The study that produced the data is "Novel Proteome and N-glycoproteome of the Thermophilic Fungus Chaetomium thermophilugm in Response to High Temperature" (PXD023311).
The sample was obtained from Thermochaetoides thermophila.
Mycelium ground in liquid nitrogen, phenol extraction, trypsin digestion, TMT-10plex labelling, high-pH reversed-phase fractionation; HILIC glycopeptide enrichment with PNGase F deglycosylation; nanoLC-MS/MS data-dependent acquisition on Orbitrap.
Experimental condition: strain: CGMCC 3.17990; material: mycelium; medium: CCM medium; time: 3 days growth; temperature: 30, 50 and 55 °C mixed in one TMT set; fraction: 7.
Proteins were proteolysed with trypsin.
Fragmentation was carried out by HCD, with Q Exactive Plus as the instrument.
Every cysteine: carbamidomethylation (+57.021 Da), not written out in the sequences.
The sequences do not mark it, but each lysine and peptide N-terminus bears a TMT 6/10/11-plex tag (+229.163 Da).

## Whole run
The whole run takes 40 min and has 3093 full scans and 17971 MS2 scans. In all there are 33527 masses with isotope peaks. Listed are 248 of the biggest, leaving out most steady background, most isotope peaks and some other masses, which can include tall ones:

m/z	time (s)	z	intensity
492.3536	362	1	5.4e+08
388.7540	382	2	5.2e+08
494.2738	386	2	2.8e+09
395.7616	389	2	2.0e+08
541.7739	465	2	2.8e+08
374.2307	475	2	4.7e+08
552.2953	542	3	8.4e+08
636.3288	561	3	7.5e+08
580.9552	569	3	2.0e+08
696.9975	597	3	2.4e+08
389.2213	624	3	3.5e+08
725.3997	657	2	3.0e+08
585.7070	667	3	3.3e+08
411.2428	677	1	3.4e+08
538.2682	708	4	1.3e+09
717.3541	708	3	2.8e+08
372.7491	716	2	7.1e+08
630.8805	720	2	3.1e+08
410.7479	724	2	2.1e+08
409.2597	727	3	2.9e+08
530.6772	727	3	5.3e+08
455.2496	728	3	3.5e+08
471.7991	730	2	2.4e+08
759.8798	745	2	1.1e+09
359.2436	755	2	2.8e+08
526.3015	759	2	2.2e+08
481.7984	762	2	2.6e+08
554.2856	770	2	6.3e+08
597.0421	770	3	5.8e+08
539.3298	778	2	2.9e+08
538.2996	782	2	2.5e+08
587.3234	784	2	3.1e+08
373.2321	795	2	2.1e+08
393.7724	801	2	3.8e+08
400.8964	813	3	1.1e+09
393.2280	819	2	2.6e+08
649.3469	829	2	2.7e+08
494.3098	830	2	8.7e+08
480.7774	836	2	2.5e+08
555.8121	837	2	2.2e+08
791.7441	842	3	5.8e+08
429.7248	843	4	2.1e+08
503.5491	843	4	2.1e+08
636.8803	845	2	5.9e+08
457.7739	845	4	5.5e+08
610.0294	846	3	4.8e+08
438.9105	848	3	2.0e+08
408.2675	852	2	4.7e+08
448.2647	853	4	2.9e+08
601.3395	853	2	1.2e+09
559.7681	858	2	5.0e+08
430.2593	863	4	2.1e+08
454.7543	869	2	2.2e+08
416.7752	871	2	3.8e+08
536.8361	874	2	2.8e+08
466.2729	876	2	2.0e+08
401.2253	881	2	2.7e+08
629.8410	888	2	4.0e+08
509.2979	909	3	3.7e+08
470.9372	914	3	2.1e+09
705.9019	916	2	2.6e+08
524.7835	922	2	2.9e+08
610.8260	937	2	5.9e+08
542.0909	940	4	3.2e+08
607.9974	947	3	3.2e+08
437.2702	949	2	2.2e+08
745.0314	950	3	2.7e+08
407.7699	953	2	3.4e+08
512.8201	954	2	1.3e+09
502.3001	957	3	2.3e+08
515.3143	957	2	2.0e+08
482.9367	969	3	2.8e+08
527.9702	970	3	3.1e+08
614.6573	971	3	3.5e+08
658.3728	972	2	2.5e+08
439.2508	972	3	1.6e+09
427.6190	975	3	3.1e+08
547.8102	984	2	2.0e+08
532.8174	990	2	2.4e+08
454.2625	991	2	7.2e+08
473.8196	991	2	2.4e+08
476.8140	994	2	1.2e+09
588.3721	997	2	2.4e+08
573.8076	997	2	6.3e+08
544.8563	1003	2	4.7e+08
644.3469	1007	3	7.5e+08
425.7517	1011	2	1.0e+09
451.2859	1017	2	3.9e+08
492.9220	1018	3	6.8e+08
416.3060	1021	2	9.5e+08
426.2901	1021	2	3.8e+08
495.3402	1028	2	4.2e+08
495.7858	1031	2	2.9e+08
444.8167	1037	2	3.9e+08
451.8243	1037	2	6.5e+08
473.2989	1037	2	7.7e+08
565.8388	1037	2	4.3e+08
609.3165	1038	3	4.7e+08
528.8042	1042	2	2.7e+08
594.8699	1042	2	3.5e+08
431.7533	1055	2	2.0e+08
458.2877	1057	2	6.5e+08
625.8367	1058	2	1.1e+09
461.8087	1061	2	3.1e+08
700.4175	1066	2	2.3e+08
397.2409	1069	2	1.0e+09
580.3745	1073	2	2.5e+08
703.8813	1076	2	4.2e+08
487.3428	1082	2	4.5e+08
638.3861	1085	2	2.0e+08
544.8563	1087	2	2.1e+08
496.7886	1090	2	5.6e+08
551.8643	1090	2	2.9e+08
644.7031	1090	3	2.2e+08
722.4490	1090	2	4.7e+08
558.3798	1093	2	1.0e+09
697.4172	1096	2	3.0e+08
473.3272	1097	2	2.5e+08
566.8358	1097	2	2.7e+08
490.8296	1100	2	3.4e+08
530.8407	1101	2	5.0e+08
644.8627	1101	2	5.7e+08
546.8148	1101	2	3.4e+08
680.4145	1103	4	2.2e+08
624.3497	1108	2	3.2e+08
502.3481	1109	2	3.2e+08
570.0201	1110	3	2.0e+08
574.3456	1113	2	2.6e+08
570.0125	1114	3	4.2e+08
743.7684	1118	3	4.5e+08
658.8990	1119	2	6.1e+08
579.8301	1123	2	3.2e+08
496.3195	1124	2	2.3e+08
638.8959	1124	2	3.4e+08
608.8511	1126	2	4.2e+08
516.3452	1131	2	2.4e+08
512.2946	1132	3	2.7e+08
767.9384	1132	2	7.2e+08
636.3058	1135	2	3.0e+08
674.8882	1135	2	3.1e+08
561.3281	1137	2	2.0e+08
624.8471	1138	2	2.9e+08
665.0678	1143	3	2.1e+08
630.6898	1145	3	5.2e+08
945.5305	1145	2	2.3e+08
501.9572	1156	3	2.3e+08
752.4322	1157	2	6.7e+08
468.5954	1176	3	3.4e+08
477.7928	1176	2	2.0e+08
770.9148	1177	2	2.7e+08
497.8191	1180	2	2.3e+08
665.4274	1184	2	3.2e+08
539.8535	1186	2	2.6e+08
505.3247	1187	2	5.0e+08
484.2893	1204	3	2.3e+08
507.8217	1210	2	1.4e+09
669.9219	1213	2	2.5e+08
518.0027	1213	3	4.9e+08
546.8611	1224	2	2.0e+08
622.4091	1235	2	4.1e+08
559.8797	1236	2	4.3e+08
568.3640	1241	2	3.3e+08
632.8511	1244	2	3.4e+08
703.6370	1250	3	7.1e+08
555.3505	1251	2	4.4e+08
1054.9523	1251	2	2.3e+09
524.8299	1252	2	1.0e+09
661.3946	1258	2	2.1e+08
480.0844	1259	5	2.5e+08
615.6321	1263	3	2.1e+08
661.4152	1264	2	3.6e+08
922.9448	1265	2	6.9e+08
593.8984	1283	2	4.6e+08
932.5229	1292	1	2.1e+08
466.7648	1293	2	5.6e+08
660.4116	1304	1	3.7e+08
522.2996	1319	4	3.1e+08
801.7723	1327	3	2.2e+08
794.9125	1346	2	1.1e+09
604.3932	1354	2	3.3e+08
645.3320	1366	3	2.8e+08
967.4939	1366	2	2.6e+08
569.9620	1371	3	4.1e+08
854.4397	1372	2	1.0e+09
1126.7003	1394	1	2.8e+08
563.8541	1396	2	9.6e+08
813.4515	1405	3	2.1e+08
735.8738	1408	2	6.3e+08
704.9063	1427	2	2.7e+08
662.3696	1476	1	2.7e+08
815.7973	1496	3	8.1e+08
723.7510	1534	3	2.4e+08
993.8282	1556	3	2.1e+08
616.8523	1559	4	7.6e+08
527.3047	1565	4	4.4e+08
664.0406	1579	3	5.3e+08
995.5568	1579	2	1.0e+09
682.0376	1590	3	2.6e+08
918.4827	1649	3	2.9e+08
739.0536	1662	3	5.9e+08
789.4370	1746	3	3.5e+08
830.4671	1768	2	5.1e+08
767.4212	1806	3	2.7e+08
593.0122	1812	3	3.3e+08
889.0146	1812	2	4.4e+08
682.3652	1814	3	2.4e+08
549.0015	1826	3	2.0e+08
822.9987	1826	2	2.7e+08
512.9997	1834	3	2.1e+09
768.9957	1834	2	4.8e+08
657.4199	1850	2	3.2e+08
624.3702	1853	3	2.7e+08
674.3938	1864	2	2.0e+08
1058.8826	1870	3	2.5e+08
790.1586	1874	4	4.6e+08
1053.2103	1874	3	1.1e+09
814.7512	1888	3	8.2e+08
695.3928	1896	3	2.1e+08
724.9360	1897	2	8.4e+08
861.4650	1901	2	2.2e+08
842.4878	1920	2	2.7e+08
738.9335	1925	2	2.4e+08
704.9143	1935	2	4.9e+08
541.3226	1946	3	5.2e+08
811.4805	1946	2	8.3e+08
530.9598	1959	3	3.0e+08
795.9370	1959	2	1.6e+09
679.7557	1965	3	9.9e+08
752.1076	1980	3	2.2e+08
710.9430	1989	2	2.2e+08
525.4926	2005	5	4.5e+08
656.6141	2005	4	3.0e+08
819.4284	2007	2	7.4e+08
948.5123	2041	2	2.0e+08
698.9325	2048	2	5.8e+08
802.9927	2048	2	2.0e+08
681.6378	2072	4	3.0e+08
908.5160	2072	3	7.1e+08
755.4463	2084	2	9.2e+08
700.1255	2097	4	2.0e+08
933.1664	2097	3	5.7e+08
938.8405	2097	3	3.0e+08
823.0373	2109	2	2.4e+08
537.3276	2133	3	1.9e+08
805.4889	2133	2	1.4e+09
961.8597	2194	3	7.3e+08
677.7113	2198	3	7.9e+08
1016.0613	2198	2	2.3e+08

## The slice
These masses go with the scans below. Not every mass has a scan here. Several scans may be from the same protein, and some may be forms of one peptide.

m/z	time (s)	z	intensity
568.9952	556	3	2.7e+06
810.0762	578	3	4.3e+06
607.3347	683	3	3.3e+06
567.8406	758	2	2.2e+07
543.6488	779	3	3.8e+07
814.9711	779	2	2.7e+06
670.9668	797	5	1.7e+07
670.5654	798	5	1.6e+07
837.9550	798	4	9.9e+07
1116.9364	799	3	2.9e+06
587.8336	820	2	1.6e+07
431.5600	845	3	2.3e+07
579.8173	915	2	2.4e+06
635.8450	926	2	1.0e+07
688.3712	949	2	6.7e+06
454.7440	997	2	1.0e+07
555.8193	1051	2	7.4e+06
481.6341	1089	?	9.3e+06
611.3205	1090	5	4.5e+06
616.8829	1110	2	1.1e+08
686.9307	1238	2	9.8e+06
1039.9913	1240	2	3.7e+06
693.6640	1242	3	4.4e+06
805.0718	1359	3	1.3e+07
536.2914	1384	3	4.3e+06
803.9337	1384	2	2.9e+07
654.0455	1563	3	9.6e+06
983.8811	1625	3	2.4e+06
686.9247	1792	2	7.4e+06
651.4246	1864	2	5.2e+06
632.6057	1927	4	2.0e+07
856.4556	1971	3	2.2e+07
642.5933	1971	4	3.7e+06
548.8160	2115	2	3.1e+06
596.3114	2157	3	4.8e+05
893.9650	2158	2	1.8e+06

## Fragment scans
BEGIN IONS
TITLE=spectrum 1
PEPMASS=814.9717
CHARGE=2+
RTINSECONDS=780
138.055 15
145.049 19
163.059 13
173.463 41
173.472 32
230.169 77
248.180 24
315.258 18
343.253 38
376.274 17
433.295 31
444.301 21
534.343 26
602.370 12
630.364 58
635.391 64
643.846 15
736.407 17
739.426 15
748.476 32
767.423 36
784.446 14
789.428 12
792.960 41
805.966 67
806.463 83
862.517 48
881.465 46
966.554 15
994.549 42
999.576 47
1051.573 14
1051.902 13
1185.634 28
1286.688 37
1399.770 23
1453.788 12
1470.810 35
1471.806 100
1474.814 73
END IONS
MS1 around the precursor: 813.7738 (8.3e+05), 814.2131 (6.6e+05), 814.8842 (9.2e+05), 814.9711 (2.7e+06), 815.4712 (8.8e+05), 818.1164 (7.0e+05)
Fragment ions:
ion	m/z
whole tag	230.169
a1	315.258
b1	343.253
y1	376.274
y2	433.295
b2	444.301
y3	534.343
a4	602.370
b4	630.364
y4	635.391
y10 2+	643.846
a5	739.426
y5	748.476
b5	767.423
precursor-H2O 2+	805.966
precursor-NH3 2+	806.463
y6	862.517
b6	881.465
a7	966.554
b7	994.549
y7	999.576
y9	1185.634
y10	1286.688
Possible sequences:
  LTGEHNITTGK, 99%

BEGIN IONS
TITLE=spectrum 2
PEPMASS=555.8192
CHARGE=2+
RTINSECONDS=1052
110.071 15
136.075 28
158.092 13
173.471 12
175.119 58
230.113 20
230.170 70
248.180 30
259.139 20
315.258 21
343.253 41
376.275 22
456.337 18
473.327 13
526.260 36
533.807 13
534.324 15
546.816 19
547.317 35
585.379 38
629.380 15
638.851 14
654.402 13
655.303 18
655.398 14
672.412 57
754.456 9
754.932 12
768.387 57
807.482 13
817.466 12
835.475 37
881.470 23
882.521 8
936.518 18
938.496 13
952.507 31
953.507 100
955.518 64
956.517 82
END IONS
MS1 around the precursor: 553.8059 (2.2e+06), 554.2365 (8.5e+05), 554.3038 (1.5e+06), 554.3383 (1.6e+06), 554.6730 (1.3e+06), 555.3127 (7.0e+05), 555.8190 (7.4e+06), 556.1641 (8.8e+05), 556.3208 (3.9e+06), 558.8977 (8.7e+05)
Fragment ions:
ion	m/z
immonium Y	136.075
y1-NH3	158.092
y1	175.119
whole tag	230.170
y2-NH3	259.139
a1	315.258
b1	343.253
b2	456.337
y4	526.260
precursor-H2O 2+	546.816
b3	585.379
b4-H2O	654.402
y5	655.303
b4	672.412
y6	768.387
a5	807.482
b5-H2O	817.466
b5	835.475
b6	936.518
Possible sequences:
  IIESYTR, 99%

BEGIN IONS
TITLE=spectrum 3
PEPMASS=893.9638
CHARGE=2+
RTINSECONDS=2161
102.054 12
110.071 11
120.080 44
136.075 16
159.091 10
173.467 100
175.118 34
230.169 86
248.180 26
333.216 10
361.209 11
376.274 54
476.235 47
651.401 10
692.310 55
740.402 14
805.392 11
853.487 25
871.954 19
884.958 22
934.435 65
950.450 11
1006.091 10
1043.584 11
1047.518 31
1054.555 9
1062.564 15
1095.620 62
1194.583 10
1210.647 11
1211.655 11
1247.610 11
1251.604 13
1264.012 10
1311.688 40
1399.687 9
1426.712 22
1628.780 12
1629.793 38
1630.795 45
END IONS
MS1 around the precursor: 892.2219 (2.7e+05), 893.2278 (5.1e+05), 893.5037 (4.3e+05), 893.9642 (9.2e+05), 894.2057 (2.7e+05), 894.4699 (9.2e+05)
Fragment ions:
ion	m/z
immonium E	102.054
immonium F	120.080
y1	175.118
whole tag	230.169
a1	333.216
b1	361.209
b2	476.235
b4	692.310
y6	740.402
b5	805.392
y7	853.487
precursor-H2O 2+	884.958
b6	934.435
b7	1047.518
y9	1095.620
b8	1194.583
y10	1210.647
y10 isotope	1211.655
b9	1251.604
y11	1311.688
y12	1426.712
Possible sequences:
  MDTDLEIFGFLTR, 99%

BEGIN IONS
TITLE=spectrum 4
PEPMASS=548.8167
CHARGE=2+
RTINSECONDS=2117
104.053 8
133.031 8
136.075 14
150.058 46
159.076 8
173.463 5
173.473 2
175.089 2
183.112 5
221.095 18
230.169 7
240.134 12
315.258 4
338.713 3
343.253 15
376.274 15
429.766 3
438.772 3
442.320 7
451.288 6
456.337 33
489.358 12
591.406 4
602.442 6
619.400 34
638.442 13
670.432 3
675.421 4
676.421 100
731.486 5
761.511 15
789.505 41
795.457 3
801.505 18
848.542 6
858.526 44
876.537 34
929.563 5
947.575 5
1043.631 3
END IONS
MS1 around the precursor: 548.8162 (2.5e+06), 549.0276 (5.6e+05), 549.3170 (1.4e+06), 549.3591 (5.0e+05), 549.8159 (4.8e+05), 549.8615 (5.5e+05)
Fragment ions:
ion	m/z
immonium M	104.053
immonium Y	136.075
y1	150.058
int SA	159.076
y2	221.095
whole tag	230.169
a1	315.258
b1	343.253
b2	456.337
a3	591.406
b3	619.400
b4	676.421
a5	761.511
b5	789.505
a6	848.542
b6-H2O	858.526
b6	876.537
b7-H2O	929.563
b7	947.575
Possible sequences:
  LLYGLSAM, 99%

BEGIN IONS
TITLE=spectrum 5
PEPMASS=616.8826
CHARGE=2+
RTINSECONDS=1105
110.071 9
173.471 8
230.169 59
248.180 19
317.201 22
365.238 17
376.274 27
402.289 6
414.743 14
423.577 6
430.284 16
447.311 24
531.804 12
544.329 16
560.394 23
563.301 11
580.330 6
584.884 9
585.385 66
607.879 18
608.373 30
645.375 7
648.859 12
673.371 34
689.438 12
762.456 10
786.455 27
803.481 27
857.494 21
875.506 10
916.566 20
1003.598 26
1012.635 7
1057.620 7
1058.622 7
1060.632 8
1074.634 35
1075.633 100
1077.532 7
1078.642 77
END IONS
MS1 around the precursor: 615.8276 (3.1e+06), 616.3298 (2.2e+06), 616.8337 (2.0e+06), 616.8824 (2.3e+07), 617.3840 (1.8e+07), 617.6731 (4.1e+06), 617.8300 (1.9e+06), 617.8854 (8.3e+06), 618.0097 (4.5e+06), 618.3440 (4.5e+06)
Fragment ions:
ion	m/z
whole tag	230.169
b1	317.201
y1	376.274
a2	402.289
b2	430.284
y2	447.311
b3	544.329
y3	560.394
precursor-H2O 2+	607.879
precursor-NH3 2+	608.373
a4	645.375
b4	673.371
y4	689.438
b5	786.455
y5	803.481
b6	857.494
y6	916.566
Possible sequences:
  SLNELAK, 99%

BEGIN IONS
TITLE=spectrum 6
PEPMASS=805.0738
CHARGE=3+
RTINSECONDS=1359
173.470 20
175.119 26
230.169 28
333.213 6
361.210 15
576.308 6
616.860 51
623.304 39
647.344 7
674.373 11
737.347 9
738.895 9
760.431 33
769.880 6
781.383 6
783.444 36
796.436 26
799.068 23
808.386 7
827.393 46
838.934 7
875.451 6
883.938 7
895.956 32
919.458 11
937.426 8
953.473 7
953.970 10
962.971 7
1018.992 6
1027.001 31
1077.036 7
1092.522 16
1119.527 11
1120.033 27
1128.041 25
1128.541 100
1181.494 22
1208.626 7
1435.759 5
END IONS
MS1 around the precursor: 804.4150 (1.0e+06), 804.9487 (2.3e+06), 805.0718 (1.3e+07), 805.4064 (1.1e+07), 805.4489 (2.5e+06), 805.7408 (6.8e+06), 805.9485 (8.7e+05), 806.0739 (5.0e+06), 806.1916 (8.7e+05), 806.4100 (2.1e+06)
Fragment ions:
ion	m/z
y1	175.119
whole tag	230.169
a1	333.213
b1	361.210
y5	576.308
y9 2+	616.860
b3	623.304
y6	647.344
y10 2+	674.373
b4	737.347
y11 2+	738.895
y7	760.431
b9 2+	769.880
precursor-H2O 3+	799.068
b5	808.386
b10 2+	827.393
y13 2+	838.934
y8	875.451
b11 2+	883.938
y14 2+	895.956
b12 2+	919.458
b6	937.426
y15 2+	953.473
b13-H2O 2+	953.970
b13 2+	962.971
b14 2+	1027.001
b8	1181.494
Possible sequences:
  MFDNAEEDKDLASQVSR, 99%

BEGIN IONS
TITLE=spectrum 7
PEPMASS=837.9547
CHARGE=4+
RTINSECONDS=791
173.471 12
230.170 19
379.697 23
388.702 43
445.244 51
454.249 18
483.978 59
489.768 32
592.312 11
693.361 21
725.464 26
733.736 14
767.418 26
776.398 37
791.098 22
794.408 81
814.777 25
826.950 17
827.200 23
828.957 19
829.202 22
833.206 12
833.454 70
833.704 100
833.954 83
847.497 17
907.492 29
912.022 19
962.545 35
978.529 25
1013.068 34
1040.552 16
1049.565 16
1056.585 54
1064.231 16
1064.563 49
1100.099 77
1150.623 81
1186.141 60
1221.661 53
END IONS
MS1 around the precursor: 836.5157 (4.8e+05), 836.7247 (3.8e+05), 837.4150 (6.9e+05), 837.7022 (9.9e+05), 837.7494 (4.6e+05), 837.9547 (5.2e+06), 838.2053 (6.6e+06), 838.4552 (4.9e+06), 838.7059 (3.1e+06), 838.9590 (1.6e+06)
Fragment ions:
ion	m/z
whole tag	230.170
y6 3+	483.978
b4	592.312
b5	693.361
y6 2+	725.464
y13 3+	733.736
y14 3+	767.418
b6-H2O	776.398
y15 3+	791.098
b6	794.408
y16 3+	814.777
precursor-H2O 4+	833.454
precursor-NH3 4+	833.704
precursor-NH3 4+ isotope	833.954
y8 2+	847.497
b7	907.492
y9 2+	912.022
y10 2+	962.545
b8	978.529
y11 2+	1013.068
b9	1049.565
y12 2+	1056.585
y13 2+	1100.099
b10	1150.623
y15 2+	1186.141
y16 2+	1221.661
Possible sequences:
  SSSTTTIAATSSTTEEDKKEETK, 99%

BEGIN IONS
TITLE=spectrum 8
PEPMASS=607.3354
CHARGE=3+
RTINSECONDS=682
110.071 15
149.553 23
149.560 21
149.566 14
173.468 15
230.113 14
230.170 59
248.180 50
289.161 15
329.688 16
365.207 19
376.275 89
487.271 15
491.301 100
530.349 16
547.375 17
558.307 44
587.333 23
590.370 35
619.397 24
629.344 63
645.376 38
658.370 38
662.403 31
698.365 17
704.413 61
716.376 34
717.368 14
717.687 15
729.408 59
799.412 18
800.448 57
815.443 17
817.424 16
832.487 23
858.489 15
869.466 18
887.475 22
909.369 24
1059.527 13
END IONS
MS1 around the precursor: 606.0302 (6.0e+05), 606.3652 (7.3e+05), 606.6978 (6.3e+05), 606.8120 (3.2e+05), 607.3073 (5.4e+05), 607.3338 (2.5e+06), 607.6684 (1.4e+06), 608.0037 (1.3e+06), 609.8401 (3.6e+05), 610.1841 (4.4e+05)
Fragment ions:
ion	m/z
whole tag	230.170
y1	376.275
b4	729.408
b5	800.448
b8	1059.527
Possible sequences:
  LEQEAGMASPQAK at M+2, 30%

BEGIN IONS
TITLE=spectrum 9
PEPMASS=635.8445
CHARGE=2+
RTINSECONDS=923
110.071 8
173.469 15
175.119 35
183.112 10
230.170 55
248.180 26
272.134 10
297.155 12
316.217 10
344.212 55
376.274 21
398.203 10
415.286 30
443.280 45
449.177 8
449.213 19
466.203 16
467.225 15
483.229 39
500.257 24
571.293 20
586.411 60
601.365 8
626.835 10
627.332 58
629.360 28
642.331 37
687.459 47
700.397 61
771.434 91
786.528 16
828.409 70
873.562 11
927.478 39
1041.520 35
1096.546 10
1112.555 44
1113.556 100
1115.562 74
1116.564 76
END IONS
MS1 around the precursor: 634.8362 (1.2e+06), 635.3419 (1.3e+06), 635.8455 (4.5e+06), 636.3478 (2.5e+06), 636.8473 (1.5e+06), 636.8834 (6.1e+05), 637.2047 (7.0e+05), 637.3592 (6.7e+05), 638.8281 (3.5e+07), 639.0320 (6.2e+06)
Fragment ions:
ion	m/z
y1	175.119
whole tag	230.170
y2-NH3	272.134
a1	316.217
b1	344.212
a2	415.286
b2	443.280
y4-NH3	483.229
y4	500.257
y5	571.293
a3	601.365
precursor-H2O 2+	626.835
precursor-NH3 2+	627.332
b3	629.360
y6	642.331
b4	700.397
b5	771.434
y7	828.409
y8	927.478
Possible sequences:
  NVWAAPNNR, 99%

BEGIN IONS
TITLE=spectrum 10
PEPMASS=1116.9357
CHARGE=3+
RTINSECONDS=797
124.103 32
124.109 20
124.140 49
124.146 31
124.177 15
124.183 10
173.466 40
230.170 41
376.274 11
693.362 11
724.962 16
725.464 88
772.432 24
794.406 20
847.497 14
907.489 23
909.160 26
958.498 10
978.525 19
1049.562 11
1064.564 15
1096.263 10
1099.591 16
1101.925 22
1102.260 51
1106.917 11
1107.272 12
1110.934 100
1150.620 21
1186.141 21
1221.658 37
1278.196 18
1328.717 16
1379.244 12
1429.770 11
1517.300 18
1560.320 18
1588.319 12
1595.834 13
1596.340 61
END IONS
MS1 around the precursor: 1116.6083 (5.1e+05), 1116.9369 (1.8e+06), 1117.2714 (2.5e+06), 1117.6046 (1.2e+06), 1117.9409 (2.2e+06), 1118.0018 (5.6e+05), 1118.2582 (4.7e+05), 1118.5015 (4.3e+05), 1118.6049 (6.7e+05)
The same neutral mass as scan 7, in a different charge state and at about the same time. Shared peaks include that scan's b7, b8, b9, b10, y6 2+, y8 2+, y15 2+ and y16 2+.
Fragment ions:
ion	m/z
whole tag	230.170
y1	376.274
b5	693.362
y6 2+	725.464
b6	794.406
y8 2+	847.497
b7	907.489
b8	978.525
b9	1049.562
precursor-H2O 3+	1110.934
b10	1150.620
y15 2+	1186.141
y16 2+	1221.658
y17 2+	1278.196
y18 2+	1328.717
y19 2+	1379.244
y20 2+	1429.770
Possible sequences:
  SSSTTTIAATSSTTEEDKKEETK, 99%

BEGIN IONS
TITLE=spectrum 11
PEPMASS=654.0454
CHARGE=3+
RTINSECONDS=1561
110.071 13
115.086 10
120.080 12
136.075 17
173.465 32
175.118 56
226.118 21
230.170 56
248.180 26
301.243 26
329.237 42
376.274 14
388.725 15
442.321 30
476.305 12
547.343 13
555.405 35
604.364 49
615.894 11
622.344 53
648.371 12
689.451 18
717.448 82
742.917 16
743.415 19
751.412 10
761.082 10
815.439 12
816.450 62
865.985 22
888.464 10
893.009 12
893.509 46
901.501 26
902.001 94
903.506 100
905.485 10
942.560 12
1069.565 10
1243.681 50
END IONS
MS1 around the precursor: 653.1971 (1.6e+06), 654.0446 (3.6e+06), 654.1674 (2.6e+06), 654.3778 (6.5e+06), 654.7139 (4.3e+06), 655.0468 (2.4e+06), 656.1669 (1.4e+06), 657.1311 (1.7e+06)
Fragment ions:
ion	m/z
immonium F	120.080
y1	175.118
int PQ	226.118
whole tag	230.170
a1	301.243
b1	329.237
y4 2+	388.725
b2	476.305
b3	547.343
b4	604.364
y8 2+	622.344
precursor-NH3 3+	648.371
a5	689.451
b5	717.448
y11 2+	742.917
y11 2+ isotope	743.415
y12 2+	816.450
y5-NH3	888.464
b12 2+	893.509
y5	905.485
b7	942.560
y8	1243.681
Possible sequences:
  VFAGLPQLEEKDR, 99%

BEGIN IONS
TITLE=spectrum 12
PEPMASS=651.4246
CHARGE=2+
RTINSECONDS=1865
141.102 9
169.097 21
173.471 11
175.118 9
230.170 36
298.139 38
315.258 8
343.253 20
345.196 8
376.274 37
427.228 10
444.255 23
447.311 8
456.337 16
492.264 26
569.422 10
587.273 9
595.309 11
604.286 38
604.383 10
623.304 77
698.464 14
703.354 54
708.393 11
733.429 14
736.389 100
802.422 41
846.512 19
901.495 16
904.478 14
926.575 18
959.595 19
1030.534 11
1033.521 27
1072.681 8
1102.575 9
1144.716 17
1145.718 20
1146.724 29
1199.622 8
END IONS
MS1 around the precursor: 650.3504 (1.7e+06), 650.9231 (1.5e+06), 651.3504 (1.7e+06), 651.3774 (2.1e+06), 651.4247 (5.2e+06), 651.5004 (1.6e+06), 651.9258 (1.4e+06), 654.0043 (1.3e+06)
Fragment ions:
ion	m/z
whole tag	230.170
a1	315.258
b1	343.253
y1	376.274
b2	456.337
b3	569.422
y3	604.383
b4	698.464
y4	733.429
y5	846.512
b6	926.575
y6	959.595
Possible sequences:
  LLLELDK, 99%

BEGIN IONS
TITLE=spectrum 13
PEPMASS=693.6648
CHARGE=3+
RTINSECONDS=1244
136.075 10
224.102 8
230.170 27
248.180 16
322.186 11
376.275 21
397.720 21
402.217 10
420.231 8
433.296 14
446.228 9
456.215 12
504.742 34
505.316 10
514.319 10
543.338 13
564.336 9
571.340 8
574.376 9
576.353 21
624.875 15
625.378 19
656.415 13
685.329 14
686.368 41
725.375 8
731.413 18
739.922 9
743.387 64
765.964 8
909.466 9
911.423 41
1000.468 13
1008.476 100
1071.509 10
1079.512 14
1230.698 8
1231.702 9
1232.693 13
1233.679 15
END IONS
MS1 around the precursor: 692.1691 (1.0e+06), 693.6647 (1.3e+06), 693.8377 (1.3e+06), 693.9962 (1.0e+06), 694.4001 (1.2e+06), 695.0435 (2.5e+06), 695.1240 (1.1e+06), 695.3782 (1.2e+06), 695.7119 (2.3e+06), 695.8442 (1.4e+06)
Fragment ions:
ion	m/z
immonium Y	136.075
whole tag	230.170
y2	322.186
y7 2+	456.215
y8 2+	504.742
b3	514.319
b4	571.340
y5	685.329
b5	686.368
b6-H2O	725.375
b6	743.387
y7	911.423
b8	1000.468
y8	1008.476
b9	1071.509
y9	1079.512
Possible sequences:
  VANGDGPCAPPEYAEFR, 99%

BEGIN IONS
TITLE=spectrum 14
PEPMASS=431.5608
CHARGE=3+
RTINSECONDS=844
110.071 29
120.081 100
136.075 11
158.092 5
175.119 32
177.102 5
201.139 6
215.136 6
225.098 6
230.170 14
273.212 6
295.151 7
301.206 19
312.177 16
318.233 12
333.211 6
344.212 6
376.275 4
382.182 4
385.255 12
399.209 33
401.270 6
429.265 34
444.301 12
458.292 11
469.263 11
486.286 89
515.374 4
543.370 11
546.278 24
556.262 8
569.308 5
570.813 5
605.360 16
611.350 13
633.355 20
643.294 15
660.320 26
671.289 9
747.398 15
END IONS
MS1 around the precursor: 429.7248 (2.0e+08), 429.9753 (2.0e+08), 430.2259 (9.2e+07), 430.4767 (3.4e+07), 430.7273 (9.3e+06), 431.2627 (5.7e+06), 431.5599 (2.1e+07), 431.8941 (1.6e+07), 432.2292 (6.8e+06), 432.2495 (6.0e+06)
Fragment ions:
ion	m/z
immonium H	110.071
immonium F	120.081
y1-NH3	158.092
y1	175.119
int SH	225.098
whole tag	230.170
a1	273.212
y2-NH3	295.151
b1	301.206
y2	312.177
y3-NH3	382.182
y3	399.209
a2	401.270
b2	429.265
a3	458.292
b3-NH3	469.263
b3	486.286
y4	546.278
a4	605.360
b4	633.355
y5-NH3	643.294
y5	660.320
b5	747.398
Possible sequences:
  AQGFNFSHR, 99%

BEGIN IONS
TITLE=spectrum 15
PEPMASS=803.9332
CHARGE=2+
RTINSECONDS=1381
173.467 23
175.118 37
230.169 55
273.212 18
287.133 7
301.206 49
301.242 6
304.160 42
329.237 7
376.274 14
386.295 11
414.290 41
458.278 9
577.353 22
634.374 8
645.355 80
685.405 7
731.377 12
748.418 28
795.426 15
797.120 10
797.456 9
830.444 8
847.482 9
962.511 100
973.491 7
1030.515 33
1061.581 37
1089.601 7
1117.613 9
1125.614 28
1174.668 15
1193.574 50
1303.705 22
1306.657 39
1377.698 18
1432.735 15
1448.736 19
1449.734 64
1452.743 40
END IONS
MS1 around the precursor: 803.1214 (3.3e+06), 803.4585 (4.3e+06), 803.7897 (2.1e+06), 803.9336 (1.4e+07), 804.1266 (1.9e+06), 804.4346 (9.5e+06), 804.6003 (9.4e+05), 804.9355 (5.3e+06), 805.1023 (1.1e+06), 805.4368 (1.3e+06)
Fragment ions:
ion	m/z
y1	175.118
whole tag	230.169
a1	273.212
y2-NH3	287.133
b1	301.206
y2	304.160
a2	386.295
b2	414.290
b3	577.353
b4	634.374
y5	645.355
b5	748.418
precursor-NH3 2+	795.426
b6	847.482
b7	962.511
y8	973.491
y9	1030.515
b8	1061.581
b9	1174.668
y10	1193.574
b10	1303.705
y11	1306.657
b11	1432.735
Possible sequences:
  ALYGNVDVIEER, 99%

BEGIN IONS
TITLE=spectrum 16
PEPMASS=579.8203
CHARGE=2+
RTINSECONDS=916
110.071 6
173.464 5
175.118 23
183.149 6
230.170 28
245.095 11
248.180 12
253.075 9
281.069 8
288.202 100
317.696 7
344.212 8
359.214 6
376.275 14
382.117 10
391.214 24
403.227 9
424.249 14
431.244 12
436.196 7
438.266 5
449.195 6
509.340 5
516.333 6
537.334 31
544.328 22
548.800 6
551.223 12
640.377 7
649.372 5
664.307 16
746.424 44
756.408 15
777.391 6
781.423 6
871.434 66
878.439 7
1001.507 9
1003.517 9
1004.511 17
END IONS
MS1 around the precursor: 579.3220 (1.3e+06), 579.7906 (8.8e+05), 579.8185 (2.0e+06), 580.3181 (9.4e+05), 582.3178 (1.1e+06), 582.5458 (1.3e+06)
Fragment ions:
ion	m/z
y1	175.118
whole tag	230.170
y2	288.202
b1	344.212
y3	403.227
b2	431.244
a3	516.333
b3	544.328
b5	756.408
b6	871.434
Possible sequences:
  NSLPDDIR, 99%

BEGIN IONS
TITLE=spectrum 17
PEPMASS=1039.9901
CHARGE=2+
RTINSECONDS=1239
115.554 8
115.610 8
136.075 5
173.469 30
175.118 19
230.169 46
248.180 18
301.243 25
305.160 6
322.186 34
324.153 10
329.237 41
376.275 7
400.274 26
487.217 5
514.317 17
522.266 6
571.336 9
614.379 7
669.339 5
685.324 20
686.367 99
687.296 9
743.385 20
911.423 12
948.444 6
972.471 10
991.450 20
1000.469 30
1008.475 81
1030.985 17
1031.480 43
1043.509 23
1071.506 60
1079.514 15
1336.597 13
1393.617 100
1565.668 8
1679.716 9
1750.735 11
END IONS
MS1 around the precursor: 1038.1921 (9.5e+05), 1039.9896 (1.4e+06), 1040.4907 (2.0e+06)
Same neutral mass as scan 13, in a different charge state and at about the same time. Recurring here: that scan's b6, b8, b9, y2, y5, y7, y8 and y9.
Fragment ions:
ion	m/z
immonium Y	136.075
y1	175.118
whole tag	230.169
a1	301.243
y2-NH3	305.160
y2	322.186
int PPE	324.153
b1	329.237
b2	400.274
int PPEY	487.217
b3	514.317
y4	522.266
b4	571.336
b5-NH3	669.339
y5	685.324
b5	686.367
int PPEYAE	687.296
b6	743.385
y7	911.423
a8	972.471
y8-NH3	991.450
b8	1000.469
y8	1008.475
precursor-H2O 2+	1030.985
precursor-NH3 2+	1031.480
a9	1043.509
b9	1071.506
y9	1079.514
y11	1336.597
y12	1393.617
y14	1565.668
y15	1679.716
y16	1750.735
Possible sequences:
  VANGDGPCAPPEYAEFR, 99%

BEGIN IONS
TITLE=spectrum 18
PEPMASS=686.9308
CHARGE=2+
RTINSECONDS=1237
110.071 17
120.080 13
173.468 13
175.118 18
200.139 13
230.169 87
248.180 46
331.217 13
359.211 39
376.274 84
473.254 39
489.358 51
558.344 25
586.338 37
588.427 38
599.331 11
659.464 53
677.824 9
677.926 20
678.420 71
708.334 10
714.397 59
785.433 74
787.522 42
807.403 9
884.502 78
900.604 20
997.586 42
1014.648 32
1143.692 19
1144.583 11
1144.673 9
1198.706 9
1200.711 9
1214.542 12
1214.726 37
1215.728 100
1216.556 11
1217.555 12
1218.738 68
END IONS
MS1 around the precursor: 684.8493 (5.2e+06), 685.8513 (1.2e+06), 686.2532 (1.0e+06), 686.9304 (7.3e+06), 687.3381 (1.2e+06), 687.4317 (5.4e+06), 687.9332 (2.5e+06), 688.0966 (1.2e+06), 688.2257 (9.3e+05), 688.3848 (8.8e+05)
Fragment ions:
ion	m/z
whole tag	230.169
a1	331.217
b1	359.211
y1	376.274
b2	473.254
y2	489.358
a3	558.344
b3	586.338
y3	588.427
y4	659.464
precursor-H2O 2+	677.926
precursor-NH3 2+	678.420
b4	714.397
b5	785.433
y5	787.522
b6	884.502
y6	900.604
b7	997.586
y7	1014.648
Possible sequences:
  ENLQAVIK, 99%

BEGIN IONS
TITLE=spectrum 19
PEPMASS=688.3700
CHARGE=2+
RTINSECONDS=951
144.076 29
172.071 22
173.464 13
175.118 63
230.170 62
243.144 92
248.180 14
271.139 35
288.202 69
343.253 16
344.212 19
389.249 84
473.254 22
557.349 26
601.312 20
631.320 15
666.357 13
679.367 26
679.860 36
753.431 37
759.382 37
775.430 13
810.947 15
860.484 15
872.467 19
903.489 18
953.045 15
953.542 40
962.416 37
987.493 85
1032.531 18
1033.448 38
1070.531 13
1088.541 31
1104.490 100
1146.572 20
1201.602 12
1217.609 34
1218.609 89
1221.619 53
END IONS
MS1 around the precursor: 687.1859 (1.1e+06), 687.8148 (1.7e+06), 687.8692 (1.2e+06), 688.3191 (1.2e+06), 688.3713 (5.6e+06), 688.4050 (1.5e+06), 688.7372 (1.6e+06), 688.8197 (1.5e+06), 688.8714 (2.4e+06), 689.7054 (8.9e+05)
Fragment ions:
ion	m/z
y1	175.118
whole tag	230.170
y2	288.202
b1	344.212
y3	389.249
b2	473.254
b3	601.312
precursor-H2O 2+	679.367
precursor-NH3 2+	679.860
b5	759.382
y7	775.430
b6	872.467
y8	903.489
b7	987.493
y9	1032.531
b8-H2O	1070.531
b8	1088.541
Possible sequences:
  NEQSALDTIR, 99%

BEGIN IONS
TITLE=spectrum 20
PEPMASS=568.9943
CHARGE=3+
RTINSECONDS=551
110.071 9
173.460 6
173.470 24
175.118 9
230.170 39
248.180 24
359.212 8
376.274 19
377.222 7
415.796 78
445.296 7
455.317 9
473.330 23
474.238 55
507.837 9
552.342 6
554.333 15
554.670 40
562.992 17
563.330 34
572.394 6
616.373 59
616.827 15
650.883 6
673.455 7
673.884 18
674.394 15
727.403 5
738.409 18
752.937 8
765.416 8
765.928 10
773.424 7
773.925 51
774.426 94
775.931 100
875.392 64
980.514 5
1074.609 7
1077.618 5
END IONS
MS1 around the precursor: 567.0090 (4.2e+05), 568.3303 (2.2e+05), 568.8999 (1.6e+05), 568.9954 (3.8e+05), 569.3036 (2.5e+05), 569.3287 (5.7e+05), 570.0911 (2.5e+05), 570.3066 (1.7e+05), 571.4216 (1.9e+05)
Fragment ions:
ion	m/z
whole tag	230.170
b1	359.212
y1	376.274
y3 2+	415.796
y2-H2O	455.317
y2	473.330
b2	474.238
y6 2+	552.342
precursor-H2O 3+	562.992
precursor-H2O 3+ isotope	563.330
y8 2+	616.373
b8 2+	616.827
y9 2+	673.884
b7	875.392
Possible sequences:
  EN[Deamidated]GASADKPK, 99%

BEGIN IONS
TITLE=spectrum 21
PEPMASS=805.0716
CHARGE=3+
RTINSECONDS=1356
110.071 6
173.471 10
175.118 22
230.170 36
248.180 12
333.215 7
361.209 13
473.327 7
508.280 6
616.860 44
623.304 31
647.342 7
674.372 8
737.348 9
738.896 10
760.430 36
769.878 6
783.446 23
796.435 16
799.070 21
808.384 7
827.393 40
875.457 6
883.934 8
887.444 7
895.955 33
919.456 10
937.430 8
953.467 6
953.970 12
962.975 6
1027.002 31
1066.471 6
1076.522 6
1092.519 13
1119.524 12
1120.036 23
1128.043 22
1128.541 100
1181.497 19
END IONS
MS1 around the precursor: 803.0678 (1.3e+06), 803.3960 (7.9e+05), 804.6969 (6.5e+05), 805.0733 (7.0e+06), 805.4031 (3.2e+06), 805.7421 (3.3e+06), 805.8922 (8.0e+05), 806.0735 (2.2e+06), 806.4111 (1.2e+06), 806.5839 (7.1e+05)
Same precursor as scan 6 and at about the same time. Recurring here: that scan's y6, y7, y8, y9 2+, y10 2+, y11 2+, y14 2+ and y15 2+.
Fragment ions:
ion	m/z
y1	175.118
whole tag	230.170
a1	333.215
b1	361.209
b2	508.280
y9 2+	616.860
b3	623.304
y6	647.342
y10 2+	674.372
b4	737.348
y11 2+	738.896
y7	760.430
b9 2+	769.878
precursor-H2O 3+	799.070
b5	808.384
b10 2+	827.393
y8	875.457
b11 2+	883.934
y14-NH3 2+	887.444
y14 2+	895.955
b12 2+	919.456
b6	937.430
y15 2+	953.467
b13-H2O 2+	953.970
b13 2+	962.975
b14 2+	1027.002
b7	1066.471
b15 2+	1076.522
b16 2+	1120.036
b8	1181.497
Possible sequences:
  MFDNAEEDKDLASQVSR, 99%

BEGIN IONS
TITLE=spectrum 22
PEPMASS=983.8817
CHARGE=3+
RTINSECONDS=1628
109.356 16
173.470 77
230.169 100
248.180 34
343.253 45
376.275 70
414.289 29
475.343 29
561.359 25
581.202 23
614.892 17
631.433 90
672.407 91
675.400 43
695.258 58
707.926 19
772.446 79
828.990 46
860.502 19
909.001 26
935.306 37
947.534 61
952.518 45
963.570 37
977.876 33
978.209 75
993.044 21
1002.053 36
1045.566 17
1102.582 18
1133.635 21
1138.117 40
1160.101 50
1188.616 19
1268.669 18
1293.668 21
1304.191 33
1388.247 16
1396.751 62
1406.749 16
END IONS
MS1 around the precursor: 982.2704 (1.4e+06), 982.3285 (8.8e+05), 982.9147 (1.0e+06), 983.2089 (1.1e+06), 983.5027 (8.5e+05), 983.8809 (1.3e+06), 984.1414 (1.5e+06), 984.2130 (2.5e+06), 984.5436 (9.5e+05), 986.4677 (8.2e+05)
Fragment ions:
ion	m/z
whole tag	230.169
b1	343.253
y1	376.275
b2	414.289
y2	475.343
b3	561.359
b7 2+	614.892
y4	631.433
b8 2+	672.407
b4	675.400
b9 2+	707.926
b5	772.446
b11 2+	828.990
y6	860.502
b12 2+	909.001
y7	947.534
b13 2+	952.518
precursor-H2O 3+	977.876
precursor-NH3 3+	978.209
b14-H2O 2+	993.044
b14 2+	1002.053
b15 2+	1045.566
b16 2+	1102.582
y9	1133.635
y17 2+	1138.117
b17 2+	1160.101
b18 2+	1188.616
y19 2+	1268.669
y10	1293.668
y20 2+	1304.191
y11	1406.749
Possible sequences:
  IAFNPVKDAELCSVSNDGVVK, 99%

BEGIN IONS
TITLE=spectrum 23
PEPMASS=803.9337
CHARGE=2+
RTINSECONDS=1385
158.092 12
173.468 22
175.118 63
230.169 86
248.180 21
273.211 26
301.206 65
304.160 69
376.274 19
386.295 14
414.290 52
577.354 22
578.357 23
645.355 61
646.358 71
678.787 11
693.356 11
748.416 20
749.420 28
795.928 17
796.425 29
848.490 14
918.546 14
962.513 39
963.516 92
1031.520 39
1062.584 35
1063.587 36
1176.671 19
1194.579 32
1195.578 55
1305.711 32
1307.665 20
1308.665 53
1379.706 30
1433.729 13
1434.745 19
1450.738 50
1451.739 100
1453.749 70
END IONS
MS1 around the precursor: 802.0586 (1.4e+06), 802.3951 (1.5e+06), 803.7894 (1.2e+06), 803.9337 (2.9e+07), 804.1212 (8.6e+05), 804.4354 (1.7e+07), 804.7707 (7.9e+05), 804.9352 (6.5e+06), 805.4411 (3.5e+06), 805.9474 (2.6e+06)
Same precursor as scan 15 and at about the same time. The peaks in common include that scan's b1, b2, b3, b5, b7, y1, y2 and y5.
Fragment ions:
ion	m/z
y1-NH3	158.092
y1	175.118
whole tag	230.169
a1	273.211
b1	301.206
y2	304.160
a2	386.295
b2	414.290
b3	577.354
y5	645.355
b5	748.416
b7	962.513
Possible sequences:
  ALYGNVDVIEER, 99%

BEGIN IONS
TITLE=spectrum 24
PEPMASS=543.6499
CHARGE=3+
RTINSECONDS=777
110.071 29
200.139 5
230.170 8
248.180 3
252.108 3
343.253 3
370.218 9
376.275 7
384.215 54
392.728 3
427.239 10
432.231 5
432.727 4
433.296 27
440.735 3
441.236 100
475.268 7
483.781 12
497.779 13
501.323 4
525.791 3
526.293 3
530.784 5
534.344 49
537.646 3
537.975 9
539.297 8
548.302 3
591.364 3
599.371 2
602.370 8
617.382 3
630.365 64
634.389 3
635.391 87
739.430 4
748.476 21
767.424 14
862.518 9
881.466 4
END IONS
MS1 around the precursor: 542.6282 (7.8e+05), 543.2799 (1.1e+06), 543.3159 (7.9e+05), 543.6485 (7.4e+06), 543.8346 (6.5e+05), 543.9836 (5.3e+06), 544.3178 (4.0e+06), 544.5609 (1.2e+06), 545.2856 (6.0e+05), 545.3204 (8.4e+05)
Same neutral mass as scan 1, at another charge and at about the same time. Shared peaks include scan 1's b5, b6, y1, y2, y3, y4, y5 and y6.
Fragment ions:
ion	m/z
immonium H	110.071
whole tag	230.170
int HN	252.108
b1	343.253
y1	376.275
b5 2+	384.215
b6-H2O 2+	432.231
b6-NH3 2+	432.727
y2	433.296
b6 2+	441.236
b7 2+	497.779
b3	501.323
y3	534.344
precursor-H2O 3+	537.646
precursor-NH3 3+	537.975
b8-H2O 2+	539.297
b8 2+	548.302
a4	602.370
y4-H2O	617.382
b4	630.365
y4	635.391
a5	739.430
y5	748.476
b5	767.424
y6	862.518
b6	881.466
Possible sequences:
  LTGEHNITTGK, 99%

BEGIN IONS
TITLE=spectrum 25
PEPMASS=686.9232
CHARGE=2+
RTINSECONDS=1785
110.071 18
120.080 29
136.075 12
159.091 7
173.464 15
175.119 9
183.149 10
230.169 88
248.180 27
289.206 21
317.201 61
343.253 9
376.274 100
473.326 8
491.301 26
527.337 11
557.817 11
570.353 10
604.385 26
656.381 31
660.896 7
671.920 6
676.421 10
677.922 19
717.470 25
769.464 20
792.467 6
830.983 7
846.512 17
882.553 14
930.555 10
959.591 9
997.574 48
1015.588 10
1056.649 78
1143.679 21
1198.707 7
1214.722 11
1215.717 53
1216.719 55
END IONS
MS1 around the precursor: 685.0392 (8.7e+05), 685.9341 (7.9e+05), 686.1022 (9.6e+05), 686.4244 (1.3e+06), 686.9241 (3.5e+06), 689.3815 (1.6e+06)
Fragment ions:
ion	m/z
whole tag	230.169
a1	289.206
b1	317.201
y1	376.274
y2	491.301
b3	527.337
y3	604.385
b4	656.381
precursor-H2O 2+	677.922
y4	717.470
b5	769.464
y5	846.512
b6	882.553
y6	959.591
b7	997.574
y7	1056.649
Possible sequences:
  SPLELLDK, 99%

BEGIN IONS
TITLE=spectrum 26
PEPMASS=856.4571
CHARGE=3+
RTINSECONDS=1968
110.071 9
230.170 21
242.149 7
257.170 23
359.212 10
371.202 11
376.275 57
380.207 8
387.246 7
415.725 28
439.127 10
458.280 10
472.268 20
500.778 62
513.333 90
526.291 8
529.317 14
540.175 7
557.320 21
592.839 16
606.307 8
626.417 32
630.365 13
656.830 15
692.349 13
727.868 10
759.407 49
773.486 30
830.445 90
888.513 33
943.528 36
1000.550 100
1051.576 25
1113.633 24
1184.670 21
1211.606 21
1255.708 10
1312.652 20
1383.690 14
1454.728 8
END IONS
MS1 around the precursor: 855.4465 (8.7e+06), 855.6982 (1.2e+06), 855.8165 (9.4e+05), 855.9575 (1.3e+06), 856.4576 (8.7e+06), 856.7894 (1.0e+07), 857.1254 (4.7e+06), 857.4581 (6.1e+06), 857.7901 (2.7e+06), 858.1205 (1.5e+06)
Fragment ions:
ion	m/z
immonium H	110.071
whole tag	230.170
int ALG	242.149
y2 2+	257.170
b1	359.212
y1	376.275
y4 2+	387.246
int CYD	439.127
b2	458.280
y2	513.333
y6 2+	526.291
b3	529.317
int TCYD	540.175
y7 2+	606.307
y3	626.417
b4	630.365
y8 2+	656.830
y9 2+	692.349
y10 2+	727.868
b5	759.407
y4	773.486
b6	830.445
y5	888.513
b7	943.528
b8	1000.550
y6	1051.576
b9	1113.633
b10	1184.670
y7	1211.606
b11	1255.708
y8	1312.652
y9	1383.690
y10	1454.728
Possible sequences:
  EVATEALGLAATCYDFLHK, 99%

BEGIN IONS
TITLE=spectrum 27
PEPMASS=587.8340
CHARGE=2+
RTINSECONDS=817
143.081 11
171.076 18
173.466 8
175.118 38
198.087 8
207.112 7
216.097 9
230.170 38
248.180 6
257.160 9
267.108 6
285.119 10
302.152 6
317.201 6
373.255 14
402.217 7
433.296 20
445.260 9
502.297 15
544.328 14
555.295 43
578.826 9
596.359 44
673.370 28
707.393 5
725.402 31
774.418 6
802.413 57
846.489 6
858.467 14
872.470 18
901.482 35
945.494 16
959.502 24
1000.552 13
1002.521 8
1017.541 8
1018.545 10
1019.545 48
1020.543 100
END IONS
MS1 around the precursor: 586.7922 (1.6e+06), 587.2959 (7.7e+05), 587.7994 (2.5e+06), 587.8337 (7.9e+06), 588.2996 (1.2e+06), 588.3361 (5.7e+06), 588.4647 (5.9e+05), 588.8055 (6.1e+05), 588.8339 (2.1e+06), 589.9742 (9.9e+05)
Fragment ions:
ion	m/z
y1	175.118
whole tag	230.170
y2-NH3	257.160
b1	317.201
y3	373.255
b3	445.260
y4	502.297
b4	544.328
precursor-H2O 2+	578.826
b5	673.370
a6	774.418
b6	802.413
y8	858.467
b7	901.482
b8	1000.552
Possible sequences:
  SGAVEEVVR, 99%

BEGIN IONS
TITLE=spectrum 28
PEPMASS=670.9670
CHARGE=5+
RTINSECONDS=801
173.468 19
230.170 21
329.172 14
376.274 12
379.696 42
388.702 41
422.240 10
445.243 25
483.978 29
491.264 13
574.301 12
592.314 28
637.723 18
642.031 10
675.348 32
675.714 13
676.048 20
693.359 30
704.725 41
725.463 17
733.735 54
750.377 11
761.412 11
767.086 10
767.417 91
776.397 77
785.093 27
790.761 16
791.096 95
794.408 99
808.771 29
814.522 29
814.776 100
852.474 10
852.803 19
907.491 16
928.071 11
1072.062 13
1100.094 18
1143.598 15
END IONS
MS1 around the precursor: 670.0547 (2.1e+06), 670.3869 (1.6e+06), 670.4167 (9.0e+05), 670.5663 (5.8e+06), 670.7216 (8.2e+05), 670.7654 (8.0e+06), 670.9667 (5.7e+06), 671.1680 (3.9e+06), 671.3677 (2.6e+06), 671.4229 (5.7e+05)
Fragment ions:
ion	m/z
whole tag	230.170
y1	376.274
y6 3+	483.978
b3	491.264
b4-H2O	574.301
b4	592.314
y10 3+	642.031
b5-H2O	675.348
y11 3+	675.714
y11 3+ isotope	676.048
b5	693.359
y12 3+	704.725
y6 2+	725.463
y13 3+	733.735
y14 3+	767.417
b6-H2O	776.397
y15 3+	791.096
b6	794.408
y16 3+	814.776
y17 3+	852.474
y17 3+ isotope	852.803
b7	907.491
y13 2+	1100.094
Possible sequences:
  SSSTTTIAATSSTTEEDKKEETK at M+2, 99%

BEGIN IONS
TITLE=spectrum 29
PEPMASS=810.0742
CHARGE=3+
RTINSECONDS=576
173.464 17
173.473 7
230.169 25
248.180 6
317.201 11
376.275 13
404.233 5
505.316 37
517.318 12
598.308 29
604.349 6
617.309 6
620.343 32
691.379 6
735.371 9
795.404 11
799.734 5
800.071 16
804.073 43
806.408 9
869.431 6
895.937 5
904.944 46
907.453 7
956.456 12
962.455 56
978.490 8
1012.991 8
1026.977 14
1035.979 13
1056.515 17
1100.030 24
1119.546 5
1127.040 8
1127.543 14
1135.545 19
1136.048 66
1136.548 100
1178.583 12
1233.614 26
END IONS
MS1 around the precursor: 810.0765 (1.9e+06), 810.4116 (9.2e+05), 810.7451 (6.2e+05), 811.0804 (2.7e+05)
Fragment ions:
ion	m/z
whole tag	230.169
b1	317.201
y1	376.275
b2	404.233
y2	505.316
b3	517.318
b10 2+	598.308
b4	604.349
y10 2+	617.309
y3	620.343
b5	691.379
y4	735.371
precursor-H2O 3+	804.073
y5	806.408
y15 2+	869.431
b17-H2O 2+	895.937
b17 2+	904.944
y6	907.453
y17 2+	956.456
b18 2+	962.455
y7	978.490
y18 2+	1012.991
b19 2+	1026.977
y19 2+	1056.515
b10-NH3	1178.583
y10	1233.614
Possible sequences:
  SSLSSSSSSRPASATADDEK, 99%

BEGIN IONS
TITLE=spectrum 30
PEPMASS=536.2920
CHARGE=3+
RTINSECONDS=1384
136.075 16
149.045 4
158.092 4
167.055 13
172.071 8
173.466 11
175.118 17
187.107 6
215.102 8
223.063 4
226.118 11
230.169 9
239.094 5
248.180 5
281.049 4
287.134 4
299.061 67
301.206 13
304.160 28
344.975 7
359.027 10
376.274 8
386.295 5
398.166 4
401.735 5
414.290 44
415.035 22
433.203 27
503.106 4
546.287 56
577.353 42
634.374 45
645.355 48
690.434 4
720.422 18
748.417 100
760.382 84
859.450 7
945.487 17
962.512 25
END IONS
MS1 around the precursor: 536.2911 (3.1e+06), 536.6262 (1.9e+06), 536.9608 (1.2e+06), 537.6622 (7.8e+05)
Same neutral mass as scan 23, at another charge and at about the same time. Shared peaks include that scan's b1, b2, b3, b5, b7, y1, y2 and y5.
Fragment ions:
ion	m/z
immonium Y	136.075
y1-NH3	158.092
int GN	172.071
y1	175.118
int VD-CO	187.107
int VD	215.102
whole tag	230.169
y2-NH3	287.134
b1	301.206
y2	304.160
a2	386.295
b2	414.290
y3	433.203
y4	546.287
b3	577.353
b4	634.374
y5	645.355
a5	720.422
b5	748.417
y6	760.382
y7	859.450
b7-NH3	945.487
b7	962.512
Possible sequences:
  ALYGNVDVIEER, 99%

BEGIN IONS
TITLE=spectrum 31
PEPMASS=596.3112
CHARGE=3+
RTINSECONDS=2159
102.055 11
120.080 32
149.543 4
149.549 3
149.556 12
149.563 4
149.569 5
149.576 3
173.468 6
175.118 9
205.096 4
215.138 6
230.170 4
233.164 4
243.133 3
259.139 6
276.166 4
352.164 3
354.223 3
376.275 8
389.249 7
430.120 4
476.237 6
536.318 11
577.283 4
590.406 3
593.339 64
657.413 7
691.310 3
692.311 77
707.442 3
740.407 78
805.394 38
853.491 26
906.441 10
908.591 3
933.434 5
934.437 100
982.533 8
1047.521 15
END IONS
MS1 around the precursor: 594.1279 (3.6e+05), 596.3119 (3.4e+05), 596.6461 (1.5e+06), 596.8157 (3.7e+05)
Same neutral mass as scan 3, at another charge and at about the same time. Recurring here: scan 3's b2, b4, b5, b6, b7, y1, y6 and y7.
Fragment ions:
ion	m/z
immonium E	102.055
immonium F	120.080
y1	175.118
int FG	205.096
int LT	215.138
whole tag	230.170
int LE	243.133
y2-NH3	259.139
y2	276.166
int FGF	352.164
y3	389.249
b2	476.237
y4	536.318
b3	577.283
y5	593.339
b4	692.311
y6	740.407
b5	805.394
y7	853.491
a6	906.441
b6	934.437
y8	982.533
b7	1047.521
Possible sequences:
  MDTDLEIFGFLTR, 99%

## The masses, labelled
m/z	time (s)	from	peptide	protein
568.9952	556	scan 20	EN[Deamidated]GASADKPK	Uncharacterized protein (G0S3Y5)
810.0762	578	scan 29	SSLSSSSSSRPASATADDEK	NUP120
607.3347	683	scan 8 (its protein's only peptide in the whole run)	LEQEAGMASPQAK at M+2 (only a guess)	MoaB/Mog domain-containing protein (G0S6E0), if the peptide is right (rests on one peptide)
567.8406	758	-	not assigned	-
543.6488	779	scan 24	LTGEHNITTGK	CTP synthase (G0RXU2)
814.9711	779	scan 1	LTGEHNITTGK	CTP synthase (G0RXU2)
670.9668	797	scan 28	SSSTTTIAATSSTTEEDKKEETK at M+2	Protein phosphatase 2C homolog 2 (G0SD91)
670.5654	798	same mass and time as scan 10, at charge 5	SSSTTTIAATSSTTEEDKKEETK	Protein phosphatase 2C homolog 2 (G0SD91)
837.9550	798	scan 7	SSSTTTIAATSSTTEEDKKEETK	Protein phosphatase 2C homolog 2 (G0SD91)
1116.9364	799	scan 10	SSSTTTIAATSSTTEEDKKEETK	Protein phosphatase 2C homolog 2 (G0SD91)
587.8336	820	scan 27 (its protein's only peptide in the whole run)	SGAVEEVVR	Ornithine cyclodeaminase-like protein (G0SAJ7) (rests on one peptide)
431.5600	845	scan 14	AQGFNFSHR	DUF2433 domain-containing protein (G0S8V0)
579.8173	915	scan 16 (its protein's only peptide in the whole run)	NSLPDDIR	TIF6 (rests on one peptide)
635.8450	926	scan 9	NVWAAPNNR	Uncharacterized protein (G0S3Y5)
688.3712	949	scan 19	NEQSALDTIR	Uncharacterized protein (G0SCK4)
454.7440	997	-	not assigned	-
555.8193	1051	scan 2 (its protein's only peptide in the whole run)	IIESYTR	Lon protease homolog 2, peroxisomal (G0S5R7) (rests on one peptide)
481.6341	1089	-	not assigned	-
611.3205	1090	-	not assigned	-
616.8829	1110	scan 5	SLNELAK	DUF2433 domain-containing protein (G0S8V0)
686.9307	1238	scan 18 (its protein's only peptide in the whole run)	ENLQAVIK	MoaB/Mog domain-containing protein (G0S6E0) (rests on one peptide)
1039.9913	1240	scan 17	VANGDGPCAPPEYAEFR	Protein phosphatase 2C homolog 2 (G0SD91)
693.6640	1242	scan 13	VANGDGPCAPPEYAEFR	Protein phosphatase 2C homolog 2 (G0SD91)
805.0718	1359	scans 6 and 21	MFDNAEEDKDLASQVSR	Protein phosphatase 2C homolog 2 (G0SD91)
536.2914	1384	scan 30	ALYGNVDVIEER	CTP synthase (G0RXU2)
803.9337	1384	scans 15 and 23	ALYGNVDVIEER	CTP synthase (G0RXU2)
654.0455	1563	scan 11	VFAGLPQLEEKDR	Uncharacterized protein (G0SCK4)
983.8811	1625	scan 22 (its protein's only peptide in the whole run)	IAFNPVKDAELCSVSNDGVVK	WD40 repeat-containing protein (G0S0H2) (rests on one peptide)
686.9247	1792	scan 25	SPLELLDK	MGS207 protein (G0RZI5)
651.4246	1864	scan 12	LLLELDK	NUP120
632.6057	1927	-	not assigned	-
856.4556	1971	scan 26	EVATEALGLAATCYDFLHK	MGS207 protein (G0RZI5)
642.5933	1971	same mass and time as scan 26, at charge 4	EVATEALGLAATCYDFLHK	MGS207 protein (G0RZI5)
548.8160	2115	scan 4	LLYGLSAM	Protein phosphatase 2C homolog 2 (G0SD91)
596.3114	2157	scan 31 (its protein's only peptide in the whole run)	MDTDLEIFGFLTR	Aminopeptidase-like protein (G0SGR2) (rests on one peptide)
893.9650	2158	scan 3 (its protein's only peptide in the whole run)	MDTDLEIFGFLTR	Aminopeptidase-like protein (G0SGR2) (rests on one peptide)

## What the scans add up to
- Scans 1, 15, 23, 24 and 30: 2 peptides of CTP synthase (CTHT_0000390, G0RXU2, Chaetomium thermophilum). These scans cover residues 82-92 and 472-483 of its 580 residues.
- Scans 4, 6, 7, 10, 13, 17, 21 and 28: 4 peptides of Protein phosphatase 2C homolog 2 (CTHT_0050940, G0SD91, Chaetomium thermophilum). These scans cover residues 22-29, 312-328 and 379-418 of its 437 residues.
- Scans 5 and 14: 2 peptides of DUF2433 domain-containing protein (CTHT_0043510, G0S8V0, Chaetomium thermophilum). These scans cover residues 157-163 and 503-511 of its 803 residues.
- Scans 9 and 20: 2 peptides of Uncharacterized protein (CTHT_0039320, G0S3Y5, Chaetomium thermophilum). These scans cover residues 300-309 and 783-791 of its 1262 residues.
- Scans 11 and 19: 2 peptides of Uncharacterized protein (CTHT_0057550, G0SCK4, Chaetomium thermophilum). These scans cover residues 25-34 and 171-183 of its 300 residues.
- Scans 12 and 29: 2 peptides of Nucleoporin NUP120 (NUP120, G0S0E7, Chaetomium thermophilum). These scans cover residues 39-58 and 537-543 of its 1262 residues.
- Scans 25 and 26: 2 peptides of MGS207 protein (CTHT_0003080, G0RZI5, Chaetomium thermophilum). These scans cover residues 182-200 and 217-224 of its 371 residues.